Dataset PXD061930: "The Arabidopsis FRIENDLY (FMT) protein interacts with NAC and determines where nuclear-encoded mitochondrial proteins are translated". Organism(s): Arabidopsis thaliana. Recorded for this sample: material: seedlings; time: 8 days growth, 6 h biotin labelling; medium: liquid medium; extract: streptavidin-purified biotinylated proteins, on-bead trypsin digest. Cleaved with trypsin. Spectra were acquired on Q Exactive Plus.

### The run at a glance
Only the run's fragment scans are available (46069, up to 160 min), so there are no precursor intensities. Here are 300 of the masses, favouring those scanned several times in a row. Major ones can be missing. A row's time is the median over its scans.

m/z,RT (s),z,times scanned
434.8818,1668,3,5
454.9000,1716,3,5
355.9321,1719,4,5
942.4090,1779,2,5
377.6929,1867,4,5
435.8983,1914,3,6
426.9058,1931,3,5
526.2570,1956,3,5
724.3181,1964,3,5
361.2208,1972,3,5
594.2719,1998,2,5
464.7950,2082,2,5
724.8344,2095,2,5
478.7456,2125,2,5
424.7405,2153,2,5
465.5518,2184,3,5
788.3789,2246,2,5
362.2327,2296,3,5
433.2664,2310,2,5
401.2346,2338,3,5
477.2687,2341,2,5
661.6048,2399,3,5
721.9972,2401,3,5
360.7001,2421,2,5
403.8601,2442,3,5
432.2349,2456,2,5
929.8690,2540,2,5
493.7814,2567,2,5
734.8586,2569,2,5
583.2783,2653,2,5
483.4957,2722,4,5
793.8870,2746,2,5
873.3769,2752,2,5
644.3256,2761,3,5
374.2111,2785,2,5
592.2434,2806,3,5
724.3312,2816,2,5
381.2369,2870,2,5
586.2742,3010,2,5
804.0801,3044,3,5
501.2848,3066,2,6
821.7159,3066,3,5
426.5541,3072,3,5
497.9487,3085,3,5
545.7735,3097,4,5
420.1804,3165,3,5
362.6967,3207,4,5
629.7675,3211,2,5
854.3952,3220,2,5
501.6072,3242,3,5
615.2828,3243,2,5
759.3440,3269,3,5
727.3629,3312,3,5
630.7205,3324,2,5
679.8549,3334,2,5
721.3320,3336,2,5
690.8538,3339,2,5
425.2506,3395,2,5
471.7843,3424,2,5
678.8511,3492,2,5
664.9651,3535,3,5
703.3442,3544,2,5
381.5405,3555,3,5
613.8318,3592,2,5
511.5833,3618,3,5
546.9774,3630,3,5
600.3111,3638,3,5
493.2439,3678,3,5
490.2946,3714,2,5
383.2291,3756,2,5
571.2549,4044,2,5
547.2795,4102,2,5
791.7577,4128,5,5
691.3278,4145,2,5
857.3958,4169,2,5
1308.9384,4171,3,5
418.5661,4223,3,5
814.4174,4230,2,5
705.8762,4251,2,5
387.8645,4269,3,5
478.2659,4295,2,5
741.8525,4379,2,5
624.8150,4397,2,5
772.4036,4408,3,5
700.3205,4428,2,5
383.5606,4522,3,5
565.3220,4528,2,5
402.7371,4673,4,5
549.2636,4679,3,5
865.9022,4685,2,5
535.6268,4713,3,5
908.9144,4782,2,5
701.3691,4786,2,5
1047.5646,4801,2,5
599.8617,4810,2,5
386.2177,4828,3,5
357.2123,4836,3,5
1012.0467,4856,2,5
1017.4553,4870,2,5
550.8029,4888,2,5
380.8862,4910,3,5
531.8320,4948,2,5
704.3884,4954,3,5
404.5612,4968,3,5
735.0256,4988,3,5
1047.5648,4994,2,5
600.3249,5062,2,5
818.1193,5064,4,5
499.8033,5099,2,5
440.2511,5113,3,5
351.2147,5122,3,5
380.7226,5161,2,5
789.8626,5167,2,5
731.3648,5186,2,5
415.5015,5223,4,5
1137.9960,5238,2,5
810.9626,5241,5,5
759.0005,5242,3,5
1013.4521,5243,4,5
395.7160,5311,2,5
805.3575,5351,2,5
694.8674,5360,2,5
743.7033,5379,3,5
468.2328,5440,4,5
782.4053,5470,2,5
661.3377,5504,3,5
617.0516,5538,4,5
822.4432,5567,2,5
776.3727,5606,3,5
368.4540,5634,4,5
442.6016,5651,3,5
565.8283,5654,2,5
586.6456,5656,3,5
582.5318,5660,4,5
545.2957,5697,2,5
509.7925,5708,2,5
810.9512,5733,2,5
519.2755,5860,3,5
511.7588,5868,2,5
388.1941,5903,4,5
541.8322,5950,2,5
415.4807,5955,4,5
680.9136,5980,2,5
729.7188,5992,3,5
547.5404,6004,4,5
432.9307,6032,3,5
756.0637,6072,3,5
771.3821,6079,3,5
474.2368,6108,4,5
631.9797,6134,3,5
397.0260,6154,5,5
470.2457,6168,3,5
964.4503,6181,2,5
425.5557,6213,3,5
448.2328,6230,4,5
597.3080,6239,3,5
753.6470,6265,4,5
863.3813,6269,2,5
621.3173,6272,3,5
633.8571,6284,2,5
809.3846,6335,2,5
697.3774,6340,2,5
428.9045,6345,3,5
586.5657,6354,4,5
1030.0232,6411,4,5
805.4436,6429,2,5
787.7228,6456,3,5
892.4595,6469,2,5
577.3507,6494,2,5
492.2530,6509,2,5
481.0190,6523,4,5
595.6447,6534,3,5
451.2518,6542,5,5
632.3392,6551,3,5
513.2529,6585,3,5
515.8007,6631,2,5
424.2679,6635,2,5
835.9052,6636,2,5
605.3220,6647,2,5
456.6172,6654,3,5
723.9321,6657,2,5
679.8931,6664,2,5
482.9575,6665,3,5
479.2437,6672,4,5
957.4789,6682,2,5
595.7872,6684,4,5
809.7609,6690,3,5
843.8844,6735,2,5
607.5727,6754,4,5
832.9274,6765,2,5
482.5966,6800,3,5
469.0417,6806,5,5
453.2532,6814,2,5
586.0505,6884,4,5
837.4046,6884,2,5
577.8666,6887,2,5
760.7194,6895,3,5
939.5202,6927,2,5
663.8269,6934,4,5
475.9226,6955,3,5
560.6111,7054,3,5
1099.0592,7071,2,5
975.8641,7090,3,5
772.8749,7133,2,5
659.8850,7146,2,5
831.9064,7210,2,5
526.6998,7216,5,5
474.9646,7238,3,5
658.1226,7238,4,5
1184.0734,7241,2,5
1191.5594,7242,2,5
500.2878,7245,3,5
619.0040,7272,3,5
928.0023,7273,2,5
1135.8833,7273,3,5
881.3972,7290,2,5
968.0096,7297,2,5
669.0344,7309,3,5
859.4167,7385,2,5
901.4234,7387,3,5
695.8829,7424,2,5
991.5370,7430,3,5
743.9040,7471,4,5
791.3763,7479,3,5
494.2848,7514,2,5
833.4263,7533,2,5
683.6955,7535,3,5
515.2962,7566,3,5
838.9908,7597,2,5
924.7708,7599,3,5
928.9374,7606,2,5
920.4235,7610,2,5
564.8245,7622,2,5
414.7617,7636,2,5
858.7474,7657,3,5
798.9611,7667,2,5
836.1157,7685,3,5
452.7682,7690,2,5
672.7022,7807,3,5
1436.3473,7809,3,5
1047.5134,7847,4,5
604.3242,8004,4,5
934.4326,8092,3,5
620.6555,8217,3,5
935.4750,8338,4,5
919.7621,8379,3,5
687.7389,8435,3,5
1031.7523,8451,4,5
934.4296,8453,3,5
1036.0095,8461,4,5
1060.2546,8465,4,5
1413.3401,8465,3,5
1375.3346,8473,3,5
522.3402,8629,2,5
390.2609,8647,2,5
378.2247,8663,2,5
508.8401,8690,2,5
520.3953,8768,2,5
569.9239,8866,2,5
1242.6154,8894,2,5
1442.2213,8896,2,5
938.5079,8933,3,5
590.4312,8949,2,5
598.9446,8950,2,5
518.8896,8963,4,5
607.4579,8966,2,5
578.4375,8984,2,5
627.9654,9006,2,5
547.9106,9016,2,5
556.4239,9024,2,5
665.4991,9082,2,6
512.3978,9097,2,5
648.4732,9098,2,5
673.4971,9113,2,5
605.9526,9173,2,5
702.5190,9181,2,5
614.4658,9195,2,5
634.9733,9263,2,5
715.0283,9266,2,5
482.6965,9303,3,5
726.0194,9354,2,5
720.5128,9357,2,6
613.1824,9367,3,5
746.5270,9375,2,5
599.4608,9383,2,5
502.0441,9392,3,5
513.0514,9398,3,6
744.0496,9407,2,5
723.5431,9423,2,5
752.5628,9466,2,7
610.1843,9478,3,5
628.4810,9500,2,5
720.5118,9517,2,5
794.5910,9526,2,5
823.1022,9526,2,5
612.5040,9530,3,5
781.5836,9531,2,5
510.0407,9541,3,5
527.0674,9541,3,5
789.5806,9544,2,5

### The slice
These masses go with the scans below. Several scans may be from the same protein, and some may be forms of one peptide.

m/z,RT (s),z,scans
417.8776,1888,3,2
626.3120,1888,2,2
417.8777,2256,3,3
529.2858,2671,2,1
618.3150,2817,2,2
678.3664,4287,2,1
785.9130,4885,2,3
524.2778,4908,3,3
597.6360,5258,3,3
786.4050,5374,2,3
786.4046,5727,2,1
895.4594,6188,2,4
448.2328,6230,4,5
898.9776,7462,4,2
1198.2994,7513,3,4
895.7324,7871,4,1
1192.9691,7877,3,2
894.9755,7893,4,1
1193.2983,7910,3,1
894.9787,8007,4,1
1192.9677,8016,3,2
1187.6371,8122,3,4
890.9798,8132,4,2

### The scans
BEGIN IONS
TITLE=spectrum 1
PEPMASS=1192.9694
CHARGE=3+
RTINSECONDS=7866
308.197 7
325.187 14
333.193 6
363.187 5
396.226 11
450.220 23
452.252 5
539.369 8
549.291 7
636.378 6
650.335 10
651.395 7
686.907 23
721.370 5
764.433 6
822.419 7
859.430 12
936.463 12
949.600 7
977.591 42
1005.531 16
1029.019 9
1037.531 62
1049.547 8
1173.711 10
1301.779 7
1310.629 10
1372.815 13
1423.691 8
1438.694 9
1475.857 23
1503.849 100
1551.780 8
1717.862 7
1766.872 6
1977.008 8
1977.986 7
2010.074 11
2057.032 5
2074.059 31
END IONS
Candidate peptides: {"GLLVRPQGGVPVQAMPPLSQLQNM[Oxidation]INTATVSSEK": "high"}
From: Clustered mitochondria protein (FMT, F4J5S1)
Marked peaks: internal PPL = 308.20, internal PVQ = 325.19, y3 = 363.19, internal PVQA = 396.23, y4 = 450.22, b5 = 539.37, y5 = 549.29, internal PPLSQL = 636.38, y6 = 650.34, b13^2 = 651.40, b14^2 = 686.91, y7 = 721.37, y8 = 822.42, y9 = 936.46, a10 = 949.60, b10 = 977.59, y19-64^2 = 1005.53, y19-17^2 = 1029.02, y19^2 = 1037.53, y10 = 1049.55, b12 = 1173.71, b13 = 1301.78, y12 = 1310.63, b14 = 1372.82, y13 = 1438.69, a15 = 1475.86, b15 = 1503.85, y14 = 1551.78, y16 = 1766.87, y18 = 1977.01, y19-17 = 2057.03, y19 = 2074.06

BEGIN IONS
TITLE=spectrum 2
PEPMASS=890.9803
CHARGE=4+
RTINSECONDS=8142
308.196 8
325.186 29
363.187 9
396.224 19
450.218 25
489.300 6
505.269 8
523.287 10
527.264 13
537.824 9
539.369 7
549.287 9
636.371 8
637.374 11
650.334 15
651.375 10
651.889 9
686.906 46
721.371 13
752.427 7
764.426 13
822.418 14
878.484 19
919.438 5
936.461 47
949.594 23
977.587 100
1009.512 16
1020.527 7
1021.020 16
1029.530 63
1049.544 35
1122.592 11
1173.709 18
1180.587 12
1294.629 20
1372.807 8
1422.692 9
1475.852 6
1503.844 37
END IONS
Against scan 1, this peptide measures about 15.99 Da lighter. Recurring here: that scan's y3, y4, y5, y6, y7, y8, y9 and y10. Moved by the same mass, divided by the ion's charge: that scan's y12 to 1294.63, y13 to 1422.69, y19^2 to 1029.53.
Candidate peptides: {"GLLVRPQGGVPVQAMPPLSQLQNMINTATVSSEK": "high"}
From: Clustered mitochondria protein (FMT, F4J5S1)
Marked peaks: internal PPL = 308.20, internal PVQ = 325.19, y3 = 363.19, internal PVQA = 396.22, y4 = 450.22, b10^2 = 489.30, internal PPLSQ = 523.29, internal PVQAM = 527.26, b11^2 = 537.82, b5 = 539.37, y5 = 549.29, internal PPLSQL = 636.37, y6 = 650.33, b14^2 = 686.91, y7 = 721.37, b15^2 = 752.43, y8 = 822.42, y9-17 = 919.44, y9 = 936.46, a10 = 949.59, b10 = 977.59, y19-18^2 = 1020.53, y19-17^2 = 1021.02, y19^2 = 1029.53, y10 = 1049.54, b12 = 1173.71, y11 = 1180.59, y12 = 1294.63, b14 = 1372.81, y13 = 1422.69, a15 = 1475.85, b15 = 1503.84

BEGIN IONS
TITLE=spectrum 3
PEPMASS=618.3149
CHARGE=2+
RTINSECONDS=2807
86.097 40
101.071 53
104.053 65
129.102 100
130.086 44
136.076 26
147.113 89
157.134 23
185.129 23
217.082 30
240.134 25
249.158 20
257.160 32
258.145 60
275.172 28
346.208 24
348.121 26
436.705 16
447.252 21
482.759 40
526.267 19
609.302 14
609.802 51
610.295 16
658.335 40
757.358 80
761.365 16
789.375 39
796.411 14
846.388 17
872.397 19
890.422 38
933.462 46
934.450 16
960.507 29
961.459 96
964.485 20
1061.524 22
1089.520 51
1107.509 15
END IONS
Candidate peptides: {"MRELQMTAQK": "high"}
From: Clustered mitochondria protein (FMT, F4J5S1)
Marked peaks: immonium L/I = 86.10, immonium Q = 101.07, immonium M = 104.05, y1-18 = 129.10, y1-17 = 130.09, y1 = 147.11, y2-18 = 257.16, y2-17 = 258.15, y2 = 275.17, y3 = 346.21, b7-18^2 = 436.71, y4 = 447.25, precursor-17^2 = 609.80, b5 = 658.34, b6 = 789.38, b7 = 890.42, a8 = 933.46, b8 = 961.46, a9 = 1061.52, b9 = 1089.52

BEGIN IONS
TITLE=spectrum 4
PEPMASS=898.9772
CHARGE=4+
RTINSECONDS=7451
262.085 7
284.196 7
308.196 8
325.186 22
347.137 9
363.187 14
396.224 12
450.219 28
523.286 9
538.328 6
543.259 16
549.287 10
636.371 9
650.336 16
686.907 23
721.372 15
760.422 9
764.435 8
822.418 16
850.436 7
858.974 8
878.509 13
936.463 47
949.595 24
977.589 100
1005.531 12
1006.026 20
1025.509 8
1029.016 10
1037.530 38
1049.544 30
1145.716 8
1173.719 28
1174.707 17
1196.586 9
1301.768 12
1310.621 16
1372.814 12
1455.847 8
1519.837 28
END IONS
Against scan 1, this peptide measures about 15.99 Da heavier. Shared peaks include scan 1's y5, y6, y7, y8, y9, y10, y12 and y19^2. Shifted by that mass: that scan's b15 to 1519.84.
Candidate peptides: {"GLLVRPQGGVPVQAM[Oxidation]PPLSQLQNM[Oxidation]INTATVSSEK": "high"}
From: Clustered mitochondria protein (FMT, F4J5S1)
Marked peaks: internal NM[Oxidation] = 262.09, b3 = 284.20, internal PPL = 308.20, internal PVQ = 325.19, internal QAM[Oxidation] = 347.14, y3 = 363.19, internal PVQA = 396.22, y4 = 450.22, internal PPLSQ = 523.29, internal PVQAM[Oxidation] = 543.26, y5 = 549.29, internal PPLSQL = 636.37, y6 = 650.34, b14^2 = 686.91, y7 = 721.37, b15^2 = 760.42, y8 = 822.42, b9 = 878.51, y9 = 936.46, a10 = 949.60, b10 = 977.59, y19-64^2 = 1005.53, y19-64^2 iso1 = 1006.03, y19-17^2 = 1029.02, y19^2 = 1037.53, y10 = 1049.54, a12 = 1145.72, b12 = 1173.72, y11 = 1196.59, b13 = 1301.77, y12 = 1310.62, b14 = 1372.81, b15-64 = 1455.85, b15 = 1519.84

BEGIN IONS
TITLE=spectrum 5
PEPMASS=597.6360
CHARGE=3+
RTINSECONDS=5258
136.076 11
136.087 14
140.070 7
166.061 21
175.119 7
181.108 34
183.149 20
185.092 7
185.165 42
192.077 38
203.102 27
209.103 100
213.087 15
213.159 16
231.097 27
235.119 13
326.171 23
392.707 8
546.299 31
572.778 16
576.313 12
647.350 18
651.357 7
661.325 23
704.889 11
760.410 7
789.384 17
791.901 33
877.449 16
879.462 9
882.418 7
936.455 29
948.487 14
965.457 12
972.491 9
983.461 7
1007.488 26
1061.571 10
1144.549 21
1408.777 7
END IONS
Candidate peptides: {"AHPDLIHAFQN[Deamidated]AAATGR": "high"}
From: Clustered mitochondria protein (FMT, F4J5S1)
Marked peaks: y1 = 175.12, a2 = 181.11, internal PD-28 = 185.09, b2 = 209.10, internal PD = 213.09, internal HP = 235.12, internal PDL = 326.17, b7^2 = 392.71, y6 = 546.30, y11^2 = 572.78, internal PDLIH = 576.31, b6 = 647.35, y7 = 661.33, y8 = 789.38, y15^2 = 791.90, y9 = 936.46, y10 = 1007.49, y11 = 1144.55

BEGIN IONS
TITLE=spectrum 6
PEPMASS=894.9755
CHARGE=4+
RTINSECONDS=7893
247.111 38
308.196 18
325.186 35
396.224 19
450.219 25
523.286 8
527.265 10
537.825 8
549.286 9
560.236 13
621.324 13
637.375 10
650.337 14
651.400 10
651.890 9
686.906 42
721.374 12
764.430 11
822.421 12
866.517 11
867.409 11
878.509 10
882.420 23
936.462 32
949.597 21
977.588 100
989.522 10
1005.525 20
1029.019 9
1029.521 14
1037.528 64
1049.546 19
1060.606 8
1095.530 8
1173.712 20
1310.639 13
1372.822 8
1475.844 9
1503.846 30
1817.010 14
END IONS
The same neutral mass as scan 1, at another charge and at about the same time. The peaks in common include scan 1's y5, y6, y7, y8, y9, y10, y12 and y19^2.
Candidate peptides: {"GLLVRPQGGVPVQAMPPLSQLQNM[Oxidation]INTATVSSEK": "fairly high"}
From: Clustered mitochondria protein (FMT, F4J5S1)
Marked peaks: internal PPL = 308.20, internal PVQ = 325.19, internal PVQA = 396.22, y4 = 450.22, internal PPLSQ = 523.29, internal PVQAM = 527.27, b11^2 = 537.83, y5 = 549.29, y6 = 650.34, b14^2 = 686.91, y7 = 721.37, y8 = 822.42, y9 = 936.46, a10 = 949.60, b10 = 977.59, y19-64^2 = 1005.53, y19-17^2 = 1029.02, y19-17^2 iso1 = 1029.52, y19^2 = 1037.53, y10 = 1049.55, b12 = 1173.71, y12 = 1310.64, a15 = 1475.84, b15 = 1503.85

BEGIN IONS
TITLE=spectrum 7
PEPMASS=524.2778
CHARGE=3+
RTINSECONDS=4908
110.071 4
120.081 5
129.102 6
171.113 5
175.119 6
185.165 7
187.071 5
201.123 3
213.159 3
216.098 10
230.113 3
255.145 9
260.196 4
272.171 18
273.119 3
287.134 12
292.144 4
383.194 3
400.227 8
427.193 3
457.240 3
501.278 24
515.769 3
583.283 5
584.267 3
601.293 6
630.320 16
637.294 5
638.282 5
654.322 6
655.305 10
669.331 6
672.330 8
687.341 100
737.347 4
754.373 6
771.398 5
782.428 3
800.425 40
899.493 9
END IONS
Candidate peptides: {"TNALNSAVLGETQPR": "high"}
From: Clustered mitochondria protein (FMT, F4J5S1)
Marked peaks: internal AV = 171.11, y1 = 175.12, internal VL-28 = 185.17, internal GE = 187.07, internal VL = 213.16, b2 = 216.10, internal TQ = 230.11, y2-17 = 255.15, y2 = 272.17, internal NSA = 273.12, b3 = 287.13, b4-17 = 383.19, y4 = 501.28, b6-18 = 583.28, b6-17 = 584.27, b6 = 601.29, y5 = 630.32, b7-18 = 654.32, b7-17 = 655.31, y6-18 = 669.33, b7 = 672.33, y6 = 687.34, b8-17 = 754.37, b8 = 771.40, y7 = 800.43, y8 = 899.49

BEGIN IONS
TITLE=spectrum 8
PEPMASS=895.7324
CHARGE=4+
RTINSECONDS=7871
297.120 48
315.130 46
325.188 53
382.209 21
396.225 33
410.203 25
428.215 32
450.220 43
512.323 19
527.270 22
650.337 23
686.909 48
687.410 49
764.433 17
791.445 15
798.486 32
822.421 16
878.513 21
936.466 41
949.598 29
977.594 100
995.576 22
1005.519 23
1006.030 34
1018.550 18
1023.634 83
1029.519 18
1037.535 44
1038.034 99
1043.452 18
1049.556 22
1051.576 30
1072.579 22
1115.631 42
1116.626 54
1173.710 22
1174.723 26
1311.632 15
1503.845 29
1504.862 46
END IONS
Candidate peptides: {"GLLVRPQGGVPVQAMPPLSQLQNM[Oxidation]INTATVSSEK picked at isotope +3": "fairly high"}
From: Clustered mitochondria protein (FMT, F4J5S1)
Marked peaks: internal PVQ = 325.19, internal PVQA = 396.23, y4 = 450.22, internal PVQAM = 527.27, y6 = 650.34, b14^2 = 686.91, b14^2 iso1 = 687.41, y8 = 822.42, b9 = 878.51, y9 = 936.47, a10 = 949.60, b10 = 977.59, y19^2 = 1037.54, y19^2 iso1 = 1038.03, y10 = 1049.56, b12 = 1173.71, b12 iso1 = 1174.72, b15 = 1503.85

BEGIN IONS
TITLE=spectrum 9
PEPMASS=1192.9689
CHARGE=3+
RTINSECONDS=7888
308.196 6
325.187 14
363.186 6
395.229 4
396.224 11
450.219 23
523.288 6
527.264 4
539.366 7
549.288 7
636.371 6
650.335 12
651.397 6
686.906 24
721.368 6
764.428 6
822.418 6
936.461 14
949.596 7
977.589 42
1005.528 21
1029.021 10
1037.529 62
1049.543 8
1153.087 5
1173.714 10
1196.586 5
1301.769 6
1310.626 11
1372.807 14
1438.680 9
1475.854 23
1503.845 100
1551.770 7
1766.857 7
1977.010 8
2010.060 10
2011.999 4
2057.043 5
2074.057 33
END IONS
Same precursor as scan 1 and at about the same time. Recurring here: that scan's y10, y12, y13, y14, y16, y18, y19 and y19^2.
Candidate peptides: {"GLLVRPQGGVPVQAMPPLSQLQNM[Oxidation]INTATVSSEK": "high"}
From: Clustered mitochondria protein (FMT, F4J5S1)
Marked peaks: internal PPL = 308.20, internal PVQ = 325.19, y3 = 363.19, internal PPLS = 395.23, internal PVQA = 396.22, y4 = 450.22, internal PPLSQ = 523.29, internal PVQAM = 527.26, b5 = 539.37, y5 = 549.29, internal PPLSQL = 636.37, y6 = 650.34, b14^2 = 686.91, y7 = 721.37, y8 = 822.42, y9 = 936.46, a10 = 949.60, b10 = 977.59, y19-64^2 = 1005.53, y19-17^2 = 1029.02, y19^2 = 1037.53, y10 = 1049.54, b12 = 1173.71, y11 = 1196.59, b13 = 1301.77, y12 = 1310.63, b14 = 1372.81, y13 = 1438.68, a15 = 1475.85, b15 = 1503.85, y14 = 1551.77, y16 = 1766.86, y18 = 1977.01, y19-64 = 2010.06, y19 = 2074.06

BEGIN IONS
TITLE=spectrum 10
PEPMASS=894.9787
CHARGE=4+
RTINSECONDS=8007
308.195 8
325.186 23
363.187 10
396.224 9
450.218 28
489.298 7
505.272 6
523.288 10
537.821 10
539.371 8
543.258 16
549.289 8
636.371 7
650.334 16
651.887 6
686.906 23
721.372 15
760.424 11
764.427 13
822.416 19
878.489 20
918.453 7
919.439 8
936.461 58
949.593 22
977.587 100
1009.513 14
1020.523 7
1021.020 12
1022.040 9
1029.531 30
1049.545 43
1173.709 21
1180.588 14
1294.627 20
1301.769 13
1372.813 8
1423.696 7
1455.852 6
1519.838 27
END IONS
Same neutral mass as scan 1, in a different charge state, but 2 min later. A modification may sit on another residue here, which would move the fragments between the two sites. Recurring here: that scan's y3, y4, y5, y6, y7, y8, y9 and y10.
Candidate peptides: {"GLLVRPQGGVPVQAM[Oxidation]PPLSQLQNMINTATVSSEK": "high"}
From: Clustered mitochondria protein (FMT, F4J5S1)
Marked peaks: internal PPL = 308.20, internal PVQ = 325.19, y3 = 363.19, internal PVQA = 396.22, y4 = 450.22, b10^2 = 489.30, internal PPLSQ = 523.29, b11^2 = 537.82, b5 = 539.37, internal PVQAM[Oxidation] = 543.26, y5 = 549.29, internal PPLSQL = 636.37, y6 = 650.33, b14^2 = 686.91, y7 = 721.37, b15^2 = 760.42, y8 = 822.42, y9-18 = 918.45, y9-17 = 919.44, y9 = 936.46, a10 = 949.59, b10 = 977.59, y19-18^2 = 1020.52, y19-17^2 = 1021.02, y19^2 = 1029.53, y10 = 1049.55, b12 = 1173.71, y11 = 1180.59, y12 = 1294.63, b13 = 1301.77, b14 = 1372.81, b15 = 1519.84

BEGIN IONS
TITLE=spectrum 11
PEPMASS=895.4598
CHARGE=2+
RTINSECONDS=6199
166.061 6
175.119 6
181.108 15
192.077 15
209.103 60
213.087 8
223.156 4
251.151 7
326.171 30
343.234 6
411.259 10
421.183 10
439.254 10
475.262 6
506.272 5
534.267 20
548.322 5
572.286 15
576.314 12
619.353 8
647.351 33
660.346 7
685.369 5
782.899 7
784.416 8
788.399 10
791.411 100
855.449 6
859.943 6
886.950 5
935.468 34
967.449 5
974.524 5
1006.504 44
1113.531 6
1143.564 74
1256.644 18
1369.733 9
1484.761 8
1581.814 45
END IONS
Relative to scan 5, this peptide measures about 0.98 Da lighter. The peaks in common include that scan's b2, b6 and y1. Moved by the same mass: scan 5's y7 to 660.35, y8 to 788.40, y9 to 935.47, y10 to 1006.50, y11 to 1143.56.
Candidate peptides: {"AHPDLIHAFQNAAATGR": "high"}
From: Clustered mitochondria protein (FMT, F4J5S1)
Marked peaks: y1 = 175.12, a2 = 181.11, b2 = 209.10, internal PD = 213.09, internal IH-28 = 223.16, internal IH = 251.15, internal PDL = 326.17, b4 = 421.18, internal PDLI = 439.25, y5 = 475.26, a5 = 506.27, b5 = 534.27, y11^2 = 572.29, internal PDLIH = 576.31, a6 = 619.35, b6 = 647.35, y7 = 660.35, y13^2 = 685.37, y15-17^2 = 782.90, b7 = 784.42, y8 = 788.40, y15^2 = 791.41, b8 = 855.45, y16^2 = 859.94, precursor-17^2 = 886.95, y9 = 935.47, y10 = 1006.50, y11 = 1143.56, y12 = 1256.64, y13 = 1369.73, y14 = 1484.76, y15 = 1581.81

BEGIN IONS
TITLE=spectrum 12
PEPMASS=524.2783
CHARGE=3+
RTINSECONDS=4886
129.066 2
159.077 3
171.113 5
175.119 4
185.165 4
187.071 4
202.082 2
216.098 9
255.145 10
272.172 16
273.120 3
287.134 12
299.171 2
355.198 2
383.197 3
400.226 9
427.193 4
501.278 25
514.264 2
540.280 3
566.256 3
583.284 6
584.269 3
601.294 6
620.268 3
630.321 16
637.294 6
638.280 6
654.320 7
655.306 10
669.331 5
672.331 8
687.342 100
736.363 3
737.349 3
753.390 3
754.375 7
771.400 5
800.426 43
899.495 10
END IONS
The same precursor as scan 7 and at about the same time. The peaks in common include scan 7's b8, y1, y2, y4, y5, y6, y7 and y8.
Candidate peptides: {"TNALNSAVLGETQPR": "high"}
From: Clustered mitochondria protein (FMT, F4J5S1)
Marked peaks: internal SA = 159.08, internal AV = 171.11, y1 = 175.12, internal GE = 187.07, internal NS = 202.08, b2 = 216.10, y2-17 = 255.15, y2 = 272.17, internal NSA = 273.12, b3 = 287.13, internal NAL = 299.17, b4-17 = 383.20, y4 = 501.28, b5 = 514.26, b6-18 = 583.28, b6-17 = 584.27, b6 = 601.29, y5 = 630.32, b7-18 = 654.32, b7-17 = 655.31, y6-18 = 669.33, b7 = 672.33, y6 = 687.34, b8-18 = 753.39, b8-17 = 754.38, b8 = 771.40, y7 = 800.43, y8 = 899.50

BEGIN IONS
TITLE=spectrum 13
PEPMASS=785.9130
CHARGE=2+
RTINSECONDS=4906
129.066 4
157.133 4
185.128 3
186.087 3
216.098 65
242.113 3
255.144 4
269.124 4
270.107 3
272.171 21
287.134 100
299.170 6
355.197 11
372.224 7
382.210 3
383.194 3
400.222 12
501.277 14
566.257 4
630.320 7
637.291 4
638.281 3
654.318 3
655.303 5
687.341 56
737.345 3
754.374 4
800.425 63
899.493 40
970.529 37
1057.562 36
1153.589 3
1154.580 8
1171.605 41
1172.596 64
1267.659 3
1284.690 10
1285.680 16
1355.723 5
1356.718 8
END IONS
The same neutral mass as scan 7, in a different charge state and at about the same time. Recurring here: scan 7's b2, b3, y2, y4, y5, y6, y7 and y8.
Candidate peptides: {"TNALNSAVLGETQPR": "high"}
From: Clustered mitochondria protein (FMT, F4J5S1)
Marked peaks: internal AL-28 = 157.13, internal AL = 185.13, internal NA = 186.09, b2 = 216.10, y2-17 = 255.14, b3-18 = 269.12, b3-17 = 270.11, y2 = 272.17, b3 = 287.13, internal NAL = 299.17, a4 = 372.22, b4-18 = 382.21, b4-17 = 383.19, b4 = 400.22, y4 = 501.28, y5 = 630.32, b7-18 = 654.32, b7-17 = 655.30, y6 = 687.34, b8-17 = 754.37, y7 = 800.43, y8 = 899.49, y9 = 970.53, y10 = 1057.56, b12-18 = 1153.59, y12-17 = 1267.66, y12 = 1284.69, y13 = 1355.72, y13 iso1 = 1356.72

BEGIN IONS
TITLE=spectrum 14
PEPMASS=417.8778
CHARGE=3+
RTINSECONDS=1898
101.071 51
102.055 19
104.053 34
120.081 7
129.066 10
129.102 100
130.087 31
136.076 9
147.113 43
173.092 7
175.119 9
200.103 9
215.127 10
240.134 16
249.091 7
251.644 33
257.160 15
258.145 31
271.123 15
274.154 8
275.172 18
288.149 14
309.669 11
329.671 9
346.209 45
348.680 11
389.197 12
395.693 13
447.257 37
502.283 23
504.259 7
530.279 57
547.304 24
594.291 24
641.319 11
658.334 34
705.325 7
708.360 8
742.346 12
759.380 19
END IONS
Compared with scan 3, this peptide measures about 16.00 Da heavier. Shared peaks include scan 3's b5, y1, y2, y3 and y4.
Candidate peptides: {"MRELQM[Oxidation]TAQK": "high"}
From: Clustered mitochondria protein (FMT, F4J5S1)
Marked peaks: immonium Q = 101.07, immonium E = 102.06, immonium M = 104.05, y1-18 = 129.10, y1-17 = 130.09, y1 = 147.11, internal TA = 173.09, internal AQ = 200.10, y4-18^2 = 215.13, internal M[Oxidation]T = 249.09, y2-18 = 257.16, y2-17 = 258.15, b2-17 = 271.12, y2 = 275.17, b2 = 288.15, b5^2 = 329.67, y3 = 346.21, a3 = 389.20, y4 = 447.26, a4 = 502.28, b4 = 530.28, y5 = 594.29, b5 = 658.33, y6-17 = 705.33

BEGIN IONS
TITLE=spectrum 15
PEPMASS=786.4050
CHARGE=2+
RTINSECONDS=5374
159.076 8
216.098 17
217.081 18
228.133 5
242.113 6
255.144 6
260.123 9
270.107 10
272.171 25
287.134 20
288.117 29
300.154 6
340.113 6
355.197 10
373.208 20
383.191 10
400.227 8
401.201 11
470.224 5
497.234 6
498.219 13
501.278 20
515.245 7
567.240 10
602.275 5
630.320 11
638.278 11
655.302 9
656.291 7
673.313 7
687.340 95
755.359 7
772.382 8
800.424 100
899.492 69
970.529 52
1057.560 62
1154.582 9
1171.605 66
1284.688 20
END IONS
Compared with scan 12, the neutral mass is about 0.98 Da heavier. The peaks in common include scan 12's y2, y4, y5, y6, y7 and y8. Shifted by that mass: that scan's b2 to 217.08, b3 to 288.12, b5 to 515.25, b6 to 602.28, b7 to 673.31.
Candidate peptides: {"TN[Deamidated]ALNSAVLGETQPR": "high"}
From: Clustered mitochondria protein (FMT, F4J5S1)
Marked peaks: internal SA = 159.08, b2 = 217.08, internal LN = 228.13, y2-17 = 255.14, a3 = 260.12, b3-18 = 270.11, y2 = 272.17, b3 = 288.12, internal N[Deamidated]AL = 300.15, a4 = 373.21, b4-18 = 383.19, y3 = 400.23, b4 = 401.20, b5-18 = 497.23, b5-17 = 498.22, y4 = 501.28, b5 = 515.25, b6 = 602.28, y5 = 630.32, b7-18 = 655.30, b7-17 = 656.29, b7 = 673.31, y6 = 687.34, b8-17 = 755.36, b8 = 772.38, y7 = 800.42, y8 = 899.49, y9 = 970.53, y10 = 1057.56, y11 = 1171.61, y12 = 1284.69

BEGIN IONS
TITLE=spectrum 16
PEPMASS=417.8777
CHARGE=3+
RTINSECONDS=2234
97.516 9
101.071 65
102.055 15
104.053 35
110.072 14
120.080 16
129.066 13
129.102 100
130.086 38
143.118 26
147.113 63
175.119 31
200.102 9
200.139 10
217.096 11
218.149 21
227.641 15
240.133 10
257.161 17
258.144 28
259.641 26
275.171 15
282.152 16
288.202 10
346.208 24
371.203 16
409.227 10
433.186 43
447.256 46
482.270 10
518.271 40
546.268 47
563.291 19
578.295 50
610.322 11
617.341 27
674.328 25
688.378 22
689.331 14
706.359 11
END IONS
The same precursor as scan 14, but 6 min later. A modification may sit on another residue here, which would move the fragments between the two sites. The peaks in common include that scan's y1, y2, y3 and y4.
Candidate peptides: {"M[Oxidation]RELQMTAQK": "high"}
From: Clustered mitochondria protein (FMT, F4J5S1)
Marked peaks: immonium Q = 101.07, immonium E = 102.06, immonium M = 104.05, y1-18 = 129.10, y1-17 = 130.09, y1 = 147.11, internal AQ = 200.10, b3^2 = 217.10, y2-18 = 257.16, y2-17 = 258.14, y2 = 275.17, y3 = 346.21, b3 = 433.19, y4 = 447.26, b4-64 = 482.27, a4 = 518.27, b4 = 546.27, y5 = 578.30, b5 = 674.33, y6-17 = 689.33, y6 = 706.36

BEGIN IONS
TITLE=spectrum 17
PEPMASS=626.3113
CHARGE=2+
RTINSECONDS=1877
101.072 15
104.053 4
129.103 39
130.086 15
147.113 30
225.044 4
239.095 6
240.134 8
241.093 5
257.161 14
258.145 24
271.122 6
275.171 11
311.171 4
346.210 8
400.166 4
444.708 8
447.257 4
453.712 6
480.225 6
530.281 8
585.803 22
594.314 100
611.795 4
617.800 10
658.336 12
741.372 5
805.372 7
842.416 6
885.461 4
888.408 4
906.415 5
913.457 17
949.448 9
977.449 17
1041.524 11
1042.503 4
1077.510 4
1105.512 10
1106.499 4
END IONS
The same neutral mass as scan 16, in a different charge state, but 6 min earlier. A modification may sit on another residue here, which would move the fragments between the two sites. The peaks in common include that scan's y1, y2, y3 and y4.
Candidate peptides: {"MRELQM[Oxidation]TAQK": "high"}
From: Clustered mitochondria protein (FMT, F4J5S1)
Marked peaks: immonium Q = 101.07, immonium M = 104.05, y1-18 = 129.10, y1-17 = 130.09, y1 = 147.11, y2-18 = 257.16, y2-17 = 258.15, b2-17 = 271.12, y2 = 275.17, y3 = 346.21, b3-17 = 400.17, b7-18^2 = 444.71, y4 = 447.26, b7^2 = 453.71, b8-18^2 = 480.23, b4 = 530.28, precursor-64^2 = 594.31, precursor-17^2 = 617.80, b5 = 658.34, b6-64 = 741.37, b6 = 805.37, b7-64 = 842.42, b7-18 = 888.41, b7 = 906.42, b8-64 = 913.46, b8 = 977.45, b9 = 1105.51

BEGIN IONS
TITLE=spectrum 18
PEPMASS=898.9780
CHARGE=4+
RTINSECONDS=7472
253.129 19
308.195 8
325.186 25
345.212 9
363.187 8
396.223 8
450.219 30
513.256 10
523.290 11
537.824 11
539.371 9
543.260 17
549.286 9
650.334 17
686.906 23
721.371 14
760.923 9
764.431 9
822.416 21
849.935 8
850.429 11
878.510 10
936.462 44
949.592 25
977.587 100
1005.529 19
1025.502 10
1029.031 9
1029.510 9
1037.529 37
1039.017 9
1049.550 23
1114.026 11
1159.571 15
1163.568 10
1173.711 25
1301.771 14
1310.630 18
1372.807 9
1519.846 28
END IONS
Same precursor as scan 4 and at about the same time. The peaks in common include scan 4's y5, y6, y7, y8, y9, y10, y12 and y19^2.
Candidate peptides: {"GLLVRPQGGVPVQAM[Oxidation]PPLSQLQNM[Oxidation]INTATVSSEK": "high"}
From: Clustered mitochondria protein (FMT, F4J5S1)
Marked peaks: internal PPL = 308.20, internal PVQ = 325.19, y3 = 363.19, internal PVQA = 396.22, y4 = 450.22, internal PPLSQ = 523.29, b11^2 = 537.82, b5 = 539.37, internal PVQAM[Oxidation] = 543.26, y5 = 549.29, y6 = 650.33, b14^2 = 686.91, y7 = 721.37, y8 = 822.42, b9 = 878.51, y9 = 936.46, a10 = 949.59, b10 = 977.59, y19-64^2 = 1005.53, y19^2 = 1037.53, y10 = 1049.55, b12 = 1173.71, b13 = 1301.77, y12 = 1310.63, b14 = 1372.81, b15 = 1519.85

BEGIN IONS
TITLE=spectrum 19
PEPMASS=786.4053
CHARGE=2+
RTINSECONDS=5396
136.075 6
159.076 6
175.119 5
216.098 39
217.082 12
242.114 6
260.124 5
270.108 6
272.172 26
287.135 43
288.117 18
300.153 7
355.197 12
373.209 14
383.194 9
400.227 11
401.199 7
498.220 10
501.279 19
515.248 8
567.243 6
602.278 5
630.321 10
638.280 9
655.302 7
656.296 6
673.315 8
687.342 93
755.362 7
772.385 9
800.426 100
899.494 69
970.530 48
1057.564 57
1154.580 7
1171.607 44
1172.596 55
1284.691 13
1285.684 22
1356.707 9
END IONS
The same precursor as scan 15 and at about the same time. A modification may sit on another residue here, which would move the fragments between the two sites. Recurring here: that scan's y2, y4, y5, y6, y7, y8, y9 and y10.
Candidate peptides: {"TNALN[Deamidated]SAVLGETQPR": "medium", "TN[Deamidated]ALNSAVLGETQPR": "very low"}
Same sequence; the site is what is uncertain.
From: Clustered mitochondria protein (FMT, F4J5S1)
Marked peaks under the best match: internal SA = 159.08, y1 = 175.12, b2 = 216.10, b3-17 = 270.11, y2 = 272.17, b3 = 287.14, internal GET = 288.12, internal ALN[Deamidated] = 300.15, b4-17 = 383.19, b5-17 = 498.22, y4 = 501.28, b5 = 515.25, b6 = 602.28, y5 = 630.32, b7-18 = 655.30, b7 = 673.32, y6 = 687.34, b8-17 = 755.36, b8 = 772.39, y7 = 800.43, y8 = 899.49, y9 = 970.53, y10 = 1057.56, y12 = 1285.68, y13 = 1356.71

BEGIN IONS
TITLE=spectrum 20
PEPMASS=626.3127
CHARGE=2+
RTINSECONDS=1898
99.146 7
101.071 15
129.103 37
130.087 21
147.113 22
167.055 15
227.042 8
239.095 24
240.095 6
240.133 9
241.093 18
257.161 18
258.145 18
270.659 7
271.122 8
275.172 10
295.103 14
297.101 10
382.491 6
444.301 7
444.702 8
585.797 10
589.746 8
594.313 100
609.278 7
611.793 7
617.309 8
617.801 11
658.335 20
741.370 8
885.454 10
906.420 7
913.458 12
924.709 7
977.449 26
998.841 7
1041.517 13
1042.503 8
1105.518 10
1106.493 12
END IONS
The same neutral mass as scan 14, at another charge and at about the same time. The peaks in common include scan 14's b5, y1 and y2.
Candidate peptides: {"MRELQM[Oxidation]TAQK": "fairly high"}
From: Clustered mitochondria protein (FMT, F4J5S1)
Marked peaks: immonium Q = 101.07, y1-18 = 129.10, y1-17 = 130.09, y1 = 147.11, y2-18 = 257.16, y2-17 = 258.15, b2-17 = 271.12, y2 = 275.17, b7-18^2 = 444.70, precursor-64^2 = 594.31, precursor-18^2 = 617.31, precursor-17^2 = 617.80, b5 = 658.34, b6-64 = 741.37, b7 = 906.42, b8-64 = 913.46, b8 = 977.45, b9-64 = 1041.52, b9 = 1105.52

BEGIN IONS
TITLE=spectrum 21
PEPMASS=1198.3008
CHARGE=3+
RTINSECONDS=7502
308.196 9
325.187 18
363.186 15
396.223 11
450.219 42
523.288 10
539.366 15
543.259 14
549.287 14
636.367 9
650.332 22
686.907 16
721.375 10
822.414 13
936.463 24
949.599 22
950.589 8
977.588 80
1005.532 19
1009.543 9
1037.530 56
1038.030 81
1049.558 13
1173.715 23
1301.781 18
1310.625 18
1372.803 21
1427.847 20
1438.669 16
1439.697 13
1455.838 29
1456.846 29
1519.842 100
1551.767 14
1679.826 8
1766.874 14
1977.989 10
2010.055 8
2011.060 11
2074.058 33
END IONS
The same neutral mass as scan 4, in a different charge state. The peaks in common include scan 4's y5, y6, y7, y8, y9, y10, y12 and y19^2.
Candidate peptides: {"GLLVRPQGGVPVQAM[Oxidation]PPLSQLQNM[Oxidation]INTATVSSEK": "high"}
From: Clustered mitochondria protein (FMT, F4J5S1)
Marked peaks: internal PPL = 308.20, internal PVQ = 325.19, y3 = 363.19, internal PVQA = 396.22, y4 = 450.22, internal PPLSQ = 523.29, b5 = 539.37, internal PVQAM[Oxidation] = 543.26, y5 = 549.29, internal PPLSQL = 636.37, y6 = 650.33, b14^2 = 686.91, y7 = 721.38, y8 = 822.41, y9 = 936.46, a10 = 949.60, b10 = 977.59, y19-64^2 = 1005.53, y19^2 = 1037.53, y19^2 iso1 = 1038.03, y10 = 1049.56, b12 = 1173.72, b13 = 1301.78, y12 = 1310.63, b14 = 1372.80, y13 = 1438.67, b15-64 = 1455.84, b15-64 iso1 = 1456.85, b15 = 1519.84, y14 = 1551.77, y15 = 1679.83, y16 = 1766.87, y19-64 = 2010.06, y19-64 iso1 = 2011.06, y19 = 2074.06

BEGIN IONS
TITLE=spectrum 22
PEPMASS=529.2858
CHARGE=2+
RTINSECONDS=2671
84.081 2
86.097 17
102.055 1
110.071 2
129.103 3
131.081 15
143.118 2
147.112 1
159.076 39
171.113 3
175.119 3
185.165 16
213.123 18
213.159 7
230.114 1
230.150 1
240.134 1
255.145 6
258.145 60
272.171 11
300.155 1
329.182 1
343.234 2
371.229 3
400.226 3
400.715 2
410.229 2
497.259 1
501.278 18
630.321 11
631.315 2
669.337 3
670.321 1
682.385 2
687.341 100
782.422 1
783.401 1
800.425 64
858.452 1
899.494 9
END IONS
Against scan 13, the neutral mass is about 513.25 Da lighter. Recurring here: scan 13's y2, y4, y5, y6, y7 and y8.
Candidate peptides: {"SAVLGETQPR": "high"}
From: Clustered mitochondria protein (FMT, F4J5S1)
Marked peaks: immonium L/I = 86.10, immonium E = 102.06, a2 = 131.08, internal AV-28 = 143.12, b2 = 159.08, internal AV = 171.11, y1 = 175.12, internal VL-28 = 185.17, internal VL = 213.16, internal TQ = 230.11, a3 = 230.15, b3-18 = 240.13, y2-17 = 255.15, b3 = 258.15, y2 = 272.17, internal LGE = 300.16, a4 = 343.23, b4 = 371.23, y3 = 400.23, y7^2 = 400.72, y4 = 501.28, y5 = 630.32, y6-18 = 669.34, y6-17 = 670.32, y6 = 687.34, y7-18 = 782.42, y7-17 = 783.40, y7 = 800.43, y8 = 899.49

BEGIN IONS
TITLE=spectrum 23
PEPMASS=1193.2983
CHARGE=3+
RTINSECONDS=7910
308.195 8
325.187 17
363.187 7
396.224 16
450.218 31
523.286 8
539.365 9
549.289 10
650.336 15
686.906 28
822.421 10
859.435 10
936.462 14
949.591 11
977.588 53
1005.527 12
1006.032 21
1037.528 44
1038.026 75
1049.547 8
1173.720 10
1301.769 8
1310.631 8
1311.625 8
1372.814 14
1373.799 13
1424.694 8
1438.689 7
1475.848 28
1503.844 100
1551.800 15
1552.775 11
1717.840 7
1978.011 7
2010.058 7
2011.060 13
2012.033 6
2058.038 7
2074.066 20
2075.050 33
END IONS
Candidate peptides: {"GLLVRPQGGVPVQAMPPLSQLQNM[Oxidation]INTATVSSEK picked at isotope +1": "medium"}
From: Clustered mitochondria protein (FMT, F4J5S1), if the peptide is right
Marked peaks: internal PPL = 308.20, internal PVQ = 325.19, y3 = 363.19, internal PVQA = 396.22, y4 = 450.22, internal PPLSQ = 523.29, b5 = 539.37, y5 = 549.29, y6 = 650.34, b14^2 = 686.91, y8 = 822.42, y9 = 936.46, a10 = 949.59, b10 = 977.59, y19-64^2 = 1005.53, y19-64^2 iso1 = 1006.03, y19^2 = 1037.53, y19^2 iso1 = 1038.03, y10 = 1049.55, b12 = 1173.72, b13 = 1301.77, y12 = 1310.63, y12 iso1 = 1311.63, b14 = 1372.81, y13 = 1438.69, a15 = 1475.85, b15 = 1503.84, y19-64 = 2010.06, y19-64 iso1 = 2011.06, y19 = 2074.07

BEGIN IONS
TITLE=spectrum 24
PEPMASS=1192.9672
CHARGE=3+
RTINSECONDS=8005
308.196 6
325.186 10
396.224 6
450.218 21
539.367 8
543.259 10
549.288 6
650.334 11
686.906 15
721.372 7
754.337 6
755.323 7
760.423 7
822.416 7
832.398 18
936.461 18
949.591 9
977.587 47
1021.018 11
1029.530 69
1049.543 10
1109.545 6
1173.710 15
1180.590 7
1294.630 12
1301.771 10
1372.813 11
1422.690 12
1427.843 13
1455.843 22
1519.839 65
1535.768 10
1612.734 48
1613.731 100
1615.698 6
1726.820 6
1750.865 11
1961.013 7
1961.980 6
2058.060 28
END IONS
Same precursor as scan 9, but 2 min later. A modification may sit on another residue here, which would move the fragments between the two sites. Shared peaks include that scan's b14^2, y4, y5, y6, y7, y8, y9 and y10.
Candidate peptides: {"GLLVRPQGGVPVQAM[Oxidation]PPLSQLQNMINTATVSSEK": "high"}
From: Clustered mitochondria protein (FMT, F4J5S1)
Marked peaks: internal PPL = 308.20, internal PVQ = 325.19, internal PVQA = 396.22, y4 = 450.22, b5 = 539.37, internal PVQAM[Oxidation] = 543.26, y5 = 549.29, y6 = 650.33, b14^2 = 686.91, y7 = 721.37, b15^2 = 760.42, y8 = 822.42, y9 = 936.46, a10 = 949.59, b10 = 977.59, y19-17^2 = 1021.02, y19^2 = 1029.53, y10 = 1049.54, b12 = 1173.71, y11 = 1180.59, y12 = 1294.63, b13 = 1301.77, b14 = 1372.81, y13 = 1422.69, b15-64 = 1455.84, b15 = 1519.84, y14 = 1535.77, y16 = 1750.87, y18 = 1961.01, y19 = 2058.06

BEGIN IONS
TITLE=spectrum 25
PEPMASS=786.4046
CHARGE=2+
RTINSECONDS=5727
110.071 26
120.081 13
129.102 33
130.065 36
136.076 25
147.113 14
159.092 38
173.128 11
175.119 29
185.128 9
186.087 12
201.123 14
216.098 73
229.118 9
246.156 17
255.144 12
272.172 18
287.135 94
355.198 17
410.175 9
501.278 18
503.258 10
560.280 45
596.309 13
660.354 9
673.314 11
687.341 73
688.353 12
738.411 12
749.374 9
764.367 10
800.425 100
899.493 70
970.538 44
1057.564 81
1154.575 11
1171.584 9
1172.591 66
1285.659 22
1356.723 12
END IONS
Same precursor as scan 15, but 6 min later. A modification may sit on another residue here, which would move the fragments between the two sites. Recurring here: that scan's b7, y2, y4, y6, y7, y8, y9 and y10.
Candidate peptides: {"TNALN[Deamidated]SAVLGETQPR": "high"}
From: Clustered mitochondria protein (FMT, F4J5S1)
Marked peaks: y1 = 175.12, internal AL = 185.13, internal NA = 186.09, internal LN[Deamidated]-28 = 201.12, b2 = 216.10, internal LN[Deamidated] = 229.12, y2-17 = 255.14, y2 = 272.17, b3 = 287.14, y4 = 501.28, b7 = 673.31, y6 = 687.34, y7 = 800.43, y8 = 899.49, y9 = 970.54, y10 = 1057.56, b12-18 = 1154.58, b12 = 1172.59, y13 = 1356.72

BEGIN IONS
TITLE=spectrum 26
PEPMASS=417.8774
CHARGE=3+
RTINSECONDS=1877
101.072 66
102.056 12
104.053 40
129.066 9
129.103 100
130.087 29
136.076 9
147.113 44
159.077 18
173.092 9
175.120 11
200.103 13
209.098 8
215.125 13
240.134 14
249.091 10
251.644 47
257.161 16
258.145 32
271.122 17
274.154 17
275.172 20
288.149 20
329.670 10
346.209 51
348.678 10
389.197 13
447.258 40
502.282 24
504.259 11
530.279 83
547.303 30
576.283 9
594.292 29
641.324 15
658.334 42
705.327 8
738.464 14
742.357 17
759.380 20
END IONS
The same neutral mass as scan 20, at another charge and at about the same time. Shared peaks include that scan's b5, y1 and y2.
Candidate peptides: {"MRELQM[Oxidation]TAQK": "high"}
From: Clustered mitochondria protein (FMT, F4J5S1)
Marked peaks: immonium Q = 101.07, immonium E = 102.06, immonium M = 104.05, y1-18 = 129.10, y1-17 = 130.09, y1 = 147.11, internal TA = 173.09, internal AQ = 200.10, b3^2 = 209.10, y4-18^2 = 215.13, internal M[Oxidation]T = 249.09, y2-18 = 257.16, y2-17 = 258.15, b2-17 = 271.12, y2 = 275.17, b2 = 288.15, b5^2 = 329.67, y3 = 346.21, a3 = 389.20, y4 = 447.26, a4 = 502.28, b4 = 530.28, y5-18 = 576.28, y5 = 594.29, b5 = 658.33, y6-17 = 705.33

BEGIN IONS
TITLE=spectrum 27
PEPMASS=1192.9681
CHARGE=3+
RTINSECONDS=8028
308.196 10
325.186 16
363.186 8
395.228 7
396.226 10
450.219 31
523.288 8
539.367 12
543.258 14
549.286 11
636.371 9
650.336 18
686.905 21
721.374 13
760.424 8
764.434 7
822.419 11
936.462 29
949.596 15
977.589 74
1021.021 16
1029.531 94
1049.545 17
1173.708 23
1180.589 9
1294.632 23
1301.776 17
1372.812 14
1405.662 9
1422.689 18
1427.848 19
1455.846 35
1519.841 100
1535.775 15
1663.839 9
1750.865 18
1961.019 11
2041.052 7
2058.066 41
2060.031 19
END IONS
Same precursor as scan 9, but 2 min later. A modification may sit on another residue here, which would move the fragments between the two sites. The peaks in common include that scan's y3, y4, y5, y6, y7, y8, y9 and y10.
Candidate peptides: {"GLLVRPQGGVPVQAM[Oxidation]PPLSQLQNMINTATVSSEK": "high"}
From: Clustered mitochondria protein (FMT, F4J5S1)
Marked peaks: internal PPL = 308.20, internal PVQ = 325.19, y3 = 363.19, internal PPLS = 395.23, internal PVQA = 396.23, y4 = 450.22, internal PPLSQ = 523.29, b5 = 539.37, internal PVQAM[Oxidation] = 543.26, y5 = 549.29, internal PPLSQL = 636.37, y6 = 650.34, b14^2 = 686.91, y7 = 721.37, b15^2 = 760.42, y8 = 822.42, y9 = 936.46, a10 = 949.60, b10 = 977.59, y19-17^2 = 1021.02, y19^2 = 1029.53, y10 = 1049.55, b12 = 1173.71, y11 = 1180.59, y12 = 1294.63, b13 = 1301.78, b14 = 1372.81, y13-17 = 1405.66, y13 = 1422.69, b15-64 = 1455.85, b15 = 1519.84, y14 = 1535.78, y15 = 1663.84, y16 = 1750.87, y18 = 1961.02, y19-17 = 2041.05, y19 = 2058.07

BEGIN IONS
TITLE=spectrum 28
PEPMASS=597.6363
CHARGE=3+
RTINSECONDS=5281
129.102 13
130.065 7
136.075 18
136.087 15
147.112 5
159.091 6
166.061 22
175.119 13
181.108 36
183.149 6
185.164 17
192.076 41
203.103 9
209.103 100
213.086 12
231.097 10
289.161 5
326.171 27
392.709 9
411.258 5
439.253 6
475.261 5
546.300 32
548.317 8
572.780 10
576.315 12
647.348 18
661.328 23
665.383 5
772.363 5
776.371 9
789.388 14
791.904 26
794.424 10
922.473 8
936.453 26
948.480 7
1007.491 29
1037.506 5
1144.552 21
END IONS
The same precursor as scan 5 and at about the same time. Recurring here: that scan's y6, y7, y8, y9, y10, y11, y11^2 and y15^2.
Candidate peptides: {"AHPDLIHAFQN[Deamidated]AAATGR": "high"}
From: Clustered mitochondria protein (FMT, F4J5S1)
Marked peaks: y1 = 175.12, a2 = 181.11, b2 = 209.10, internal PD = 213.09, internal PDL = 326.17, b7^2 = 392.71, internal PDLI = 439.25, y5 = 475.26, y6 = 546.30, y11^2 = 572.78, internal PDLIH = 576.32, b6 = 647.35, y7 = 661.33, y8-17 = 772.36, y8 = 789.39, y15^2 = 791.90, y9 = 936.45, y10 = 1007.49, y11 = 1144.55

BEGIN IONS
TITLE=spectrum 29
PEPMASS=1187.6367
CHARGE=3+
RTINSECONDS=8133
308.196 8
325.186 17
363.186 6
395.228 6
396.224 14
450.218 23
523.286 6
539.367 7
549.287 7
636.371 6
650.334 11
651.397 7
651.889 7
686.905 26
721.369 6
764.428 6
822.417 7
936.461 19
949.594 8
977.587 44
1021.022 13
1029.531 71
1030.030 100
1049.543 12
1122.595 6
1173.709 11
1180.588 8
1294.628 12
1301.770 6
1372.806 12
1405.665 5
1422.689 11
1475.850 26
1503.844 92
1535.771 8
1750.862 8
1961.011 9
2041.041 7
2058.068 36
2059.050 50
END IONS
The same neutral mass as scan 2, in a different charge state and at about the same time. Recurring here: that scan's y7, y8, y9, y10, y11, y12, y13 and y19^2.
Candidate peptides: {"GLLVRPQGGVPVQAMPPLSQLQNMINTATVSSEK": "high"}
From: Clustered mitochondria protein (FMT, F4J5S1)
Marked peaks: internal PPL = 308.20, internal PVQ = 325.19, y3 = 363.19, internal PPLS = 395.23, internal PVQA = 396.22, y4 = 450.22, internal PPLSQ = 523.29, b5 = 539.37, y5 = 549.29, internal PPLSQL = 636.37, y6 = 650.33, b14^2 = 686.91, y7 = 721.37, y8 = 822.42, y9 = 936.46, a10 = 949.59, b10 = 977.59, y19-17^2 = 1021.02, y19^2 = 1029.53, y19^2 iso1 = 1030.03, y10 = 1049.54, b12 = 1173.71, y11 = 1180.59, y12 = 1294.63, b13 = 1301.77, b14 = 1372.81, y13-17 = 1405.67, y13 = 1422.69, a15 = 1475.85, b15 = 1503.84, y14 = 1535.77, y16 = 1750.86, y18 = 1961.01, y19-17 = 2041.04, y19 = 2058.07

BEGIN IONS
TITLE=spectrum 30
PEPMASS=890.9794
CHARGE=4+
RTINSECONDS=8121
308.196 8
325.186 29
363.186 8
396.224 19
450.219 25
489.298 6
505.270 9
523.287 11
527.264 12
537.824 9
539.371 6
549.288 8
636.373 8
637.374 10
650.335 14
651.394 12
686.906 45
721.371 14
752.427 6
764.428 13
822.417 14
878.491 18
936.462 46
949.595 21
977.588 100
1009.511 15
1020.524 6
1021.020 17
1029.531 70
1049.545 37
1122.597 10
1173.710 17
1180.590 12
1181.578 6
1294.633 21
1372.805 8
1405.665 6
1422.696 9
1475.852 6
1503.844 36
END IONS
Same neutral mass as scan 29, in a different charge state and at about the same time. Recurring here: scan 29's y7, y8, y9, y10, y11, y12, y13 and y19^2.
Candidate peptides: {"GLLVRPQGGVPVQAMPPLSQLQNMINTATVSSEK": "high"}
From: Clustered mitochondria protein (FMT, F4J5S1)
Marked peaks: internal PPL = 308.20, internal PVQ = 325.19, y3 = 363.19, internal PVQA = 396.22, y4 = 450.22, b10^2 = 489.30, internal PPLSQ = 523.29, internal PVQAM = 527.26, b11^2 = 537.82, b5 = 539.37, y5 = 549.29, internal PPLSQL = 636.37, y6 = 650.34, b13^2 = 651.39, b14^2 = 686.91, y7 = 721.37, b15^2 = 752.43, y8 = 822.42, y9 = 936.46, a10 = 949.60, b10 = 977.59, y19-18^2 = 1020.52, y19-17^2 = 1021.02, y19^2 = 1029.53, y10 = 1049.55, b12 = 1173.71, y11 = 1180.59, y12 = 1294.63, b14 = 1372.81, y13-17 = 1405.67, y13 = 1422.70, a15 = 1475.85, b15 = 1503.84

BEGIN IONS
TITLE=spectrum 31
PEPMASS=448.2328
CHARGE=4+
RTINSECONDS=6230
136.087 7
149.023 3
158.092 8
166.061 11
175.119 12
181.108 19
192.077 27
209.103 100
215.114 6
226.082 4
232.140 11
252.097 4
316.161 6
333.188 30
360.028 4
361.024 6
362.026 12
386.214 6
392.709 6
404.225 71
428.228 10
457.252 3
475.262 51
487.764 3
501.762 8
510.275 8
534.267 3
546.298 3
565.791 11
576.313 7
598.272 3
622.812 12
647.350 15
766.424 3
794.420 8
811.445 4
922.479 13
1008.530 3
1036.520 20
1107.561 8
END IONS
Same neutral mass as scan 11, at another charge. Recurring here: that scan's b2, b5, b6, y1 and y5.
Candidate peptides: {"AHPDLIHAFQNAAATGR": "high"}
From: Clustered mitochondria protein (FMT, F4J5S1)
Marked peaks: y1-17 = 158.09, y1 = 175.12, a2 = 181.11, b2 = 209.10, y2-17 = 215.11, y2 = 232.14, y3-17 = 316.16, y3 = 333.19, y4-18 = 386.21, b7^2 = 392.71, y4 = 404.23, b8^2 = 428.23, y13^3 = 457.25, y5 = 475.26, b9^2 = 501.76, b5 = 534.27, y6 = 546.30, b10^2 = 565.79, internal PDLIH = 576.31, b11^2 = 622.81, b6 = 647.35

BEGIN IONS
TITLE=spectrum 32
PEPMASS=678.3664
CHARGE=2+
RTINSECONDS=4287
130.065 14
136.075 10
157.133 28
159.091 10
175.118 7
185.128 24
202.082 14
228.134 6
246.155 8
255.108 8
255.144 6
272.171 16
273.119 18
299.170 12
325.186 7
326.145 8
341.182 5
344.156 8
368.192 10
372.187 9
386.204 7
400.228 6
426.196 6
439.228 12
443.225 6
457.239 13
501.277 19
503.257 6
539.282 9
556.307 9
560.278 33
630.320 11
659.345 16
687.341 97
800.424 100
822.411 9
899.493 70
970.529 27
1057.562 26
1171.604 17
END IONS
Relative to scan 13, the neutral mass is about 215.09 Da lighter. The peaks in common include scan 13's y2, y4, y5, y6, y7, y8, y9 and y10. Moved by the same mass: scan 13's b4 to 185.13 (b2 here).
Candidate peptides: {"ALNSAVLGETQPR": "high"}
From: Clustered mitochondria protein (FMT, F4J5S1)
Marked peaks: a2 = 157.13, y1 = 175.12, b2 = 185.13, internal NS = 202.08, internal LN = 228.13, internal NSA-18 = 255.11, y2-17 = 255.14, y2 = 272.17, internal NSA = 273.12, b3 = 299.17, b4-18 = 368.19, internal NSAV = 372.19, b4 = 386.20, y3 = 400.23, b5-18 = 439.23, b5 = 457.24, y4 = 501.28, b6-17 = 539.28, b6 = 556.31, y5 = 630.32, y6 = 687.34, y7 = 800.42, y8 = 899.49, y9 = 970.53, y10 = 1057.56, y11 = 1171.60

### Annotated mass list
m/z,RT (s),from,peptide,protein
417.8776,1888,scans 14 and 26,MRELQM[Oxidation]TAQK,FMT
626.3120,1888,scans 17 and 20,MRELQM[Oxidation]TAQK,FMT
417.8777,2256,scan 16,M[Oxidation]RELQMTAQK,FMT
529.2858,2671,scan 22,SAVLGETQPR,FMT
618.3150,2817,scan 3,MRELQMTAQK,FMT
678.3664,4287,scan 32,ALNSAVLGETQPR,FMT
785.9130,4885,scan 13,TNALNSAVLGETQPR,FMT
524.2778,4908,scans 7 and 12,TNALNSAVLGETQPR,FMT
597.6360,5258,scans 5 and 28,AHPDLIHAFQN[Deamidated]AAATGR,FMT
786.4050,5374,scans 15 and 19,TN[Deamidated]ALNSAVLGETQPR,FMT
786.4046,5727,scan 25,TNALN[Deamidated]SAVLGETQPR,FMT
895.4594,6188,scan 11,AHPDLIHAFQNAAATGR,FMT
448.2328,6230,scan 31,AHPDLIHAFQNAAATGR,FMT
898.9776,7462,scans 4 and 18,GLLVRPQGGVPVQAM[Oxidation]PPLSQLQNM[Oxidation]INTATVSSEK,FMT
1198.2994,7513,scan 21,GLLVRPQGGVPVQAM[Oxidation]PPLSQLQNM[Oxidation]INTATVSSEK,FMT
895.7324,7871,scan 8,GLLVRPQGGVPVQAMPPLSQLQNM[Oxidation]INTATVSSEK picked at isotope +3,FMT
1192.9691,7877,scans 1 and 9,GLLVRPQGGVPVQAMPPLSQLQNM[Oxidation]INTATVSSEK,FMT
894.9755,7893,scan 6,GLLVRPQGGVPVQAMPPLSQLQNM[Oxidation]INTATVSSEK,FMT
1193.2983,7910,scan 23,GLLVRPQGGVPVQAMPPLSQLQNM[Oxidation]INTATVSSEK picked at isotope +1 (uncertain),"FMT, if the peptide is right"
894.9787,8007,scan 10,GLLVRPQGGVPVQAM[Oxidation]PPLSQLQNMINTATVSSEK,FMT
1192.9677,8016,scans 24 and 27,GLLVRPQGGVPVQAM[Oxidation]PPLSQLQNMINTATVSSEK,FMT
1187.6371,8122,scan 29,GLLVRPQGGVPVQAMPPLSQLQNMINTATVSSEK,FMT
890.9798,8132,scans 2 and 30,GLLVRPQGGVPVQAMPPLSQLQNMINTATVSSEK,FMT

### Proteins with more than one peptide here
- Scans 1, 2, 3, 4, 5, 6, 7, 8, 9, 10, 11, 12, 13, 14, 15, 16, 17, 18, 19, 20, 21, 22, 24, 25, 26, 27, 28, 29, 30, 31 and 32: 6 peptides of Clustered mitochondria protein (FMT, F4J5S1). These scans cover residues 1246-1255, 1275-1306 and 1329-1362 of its 1407 residues. Scan 23 may belong here too.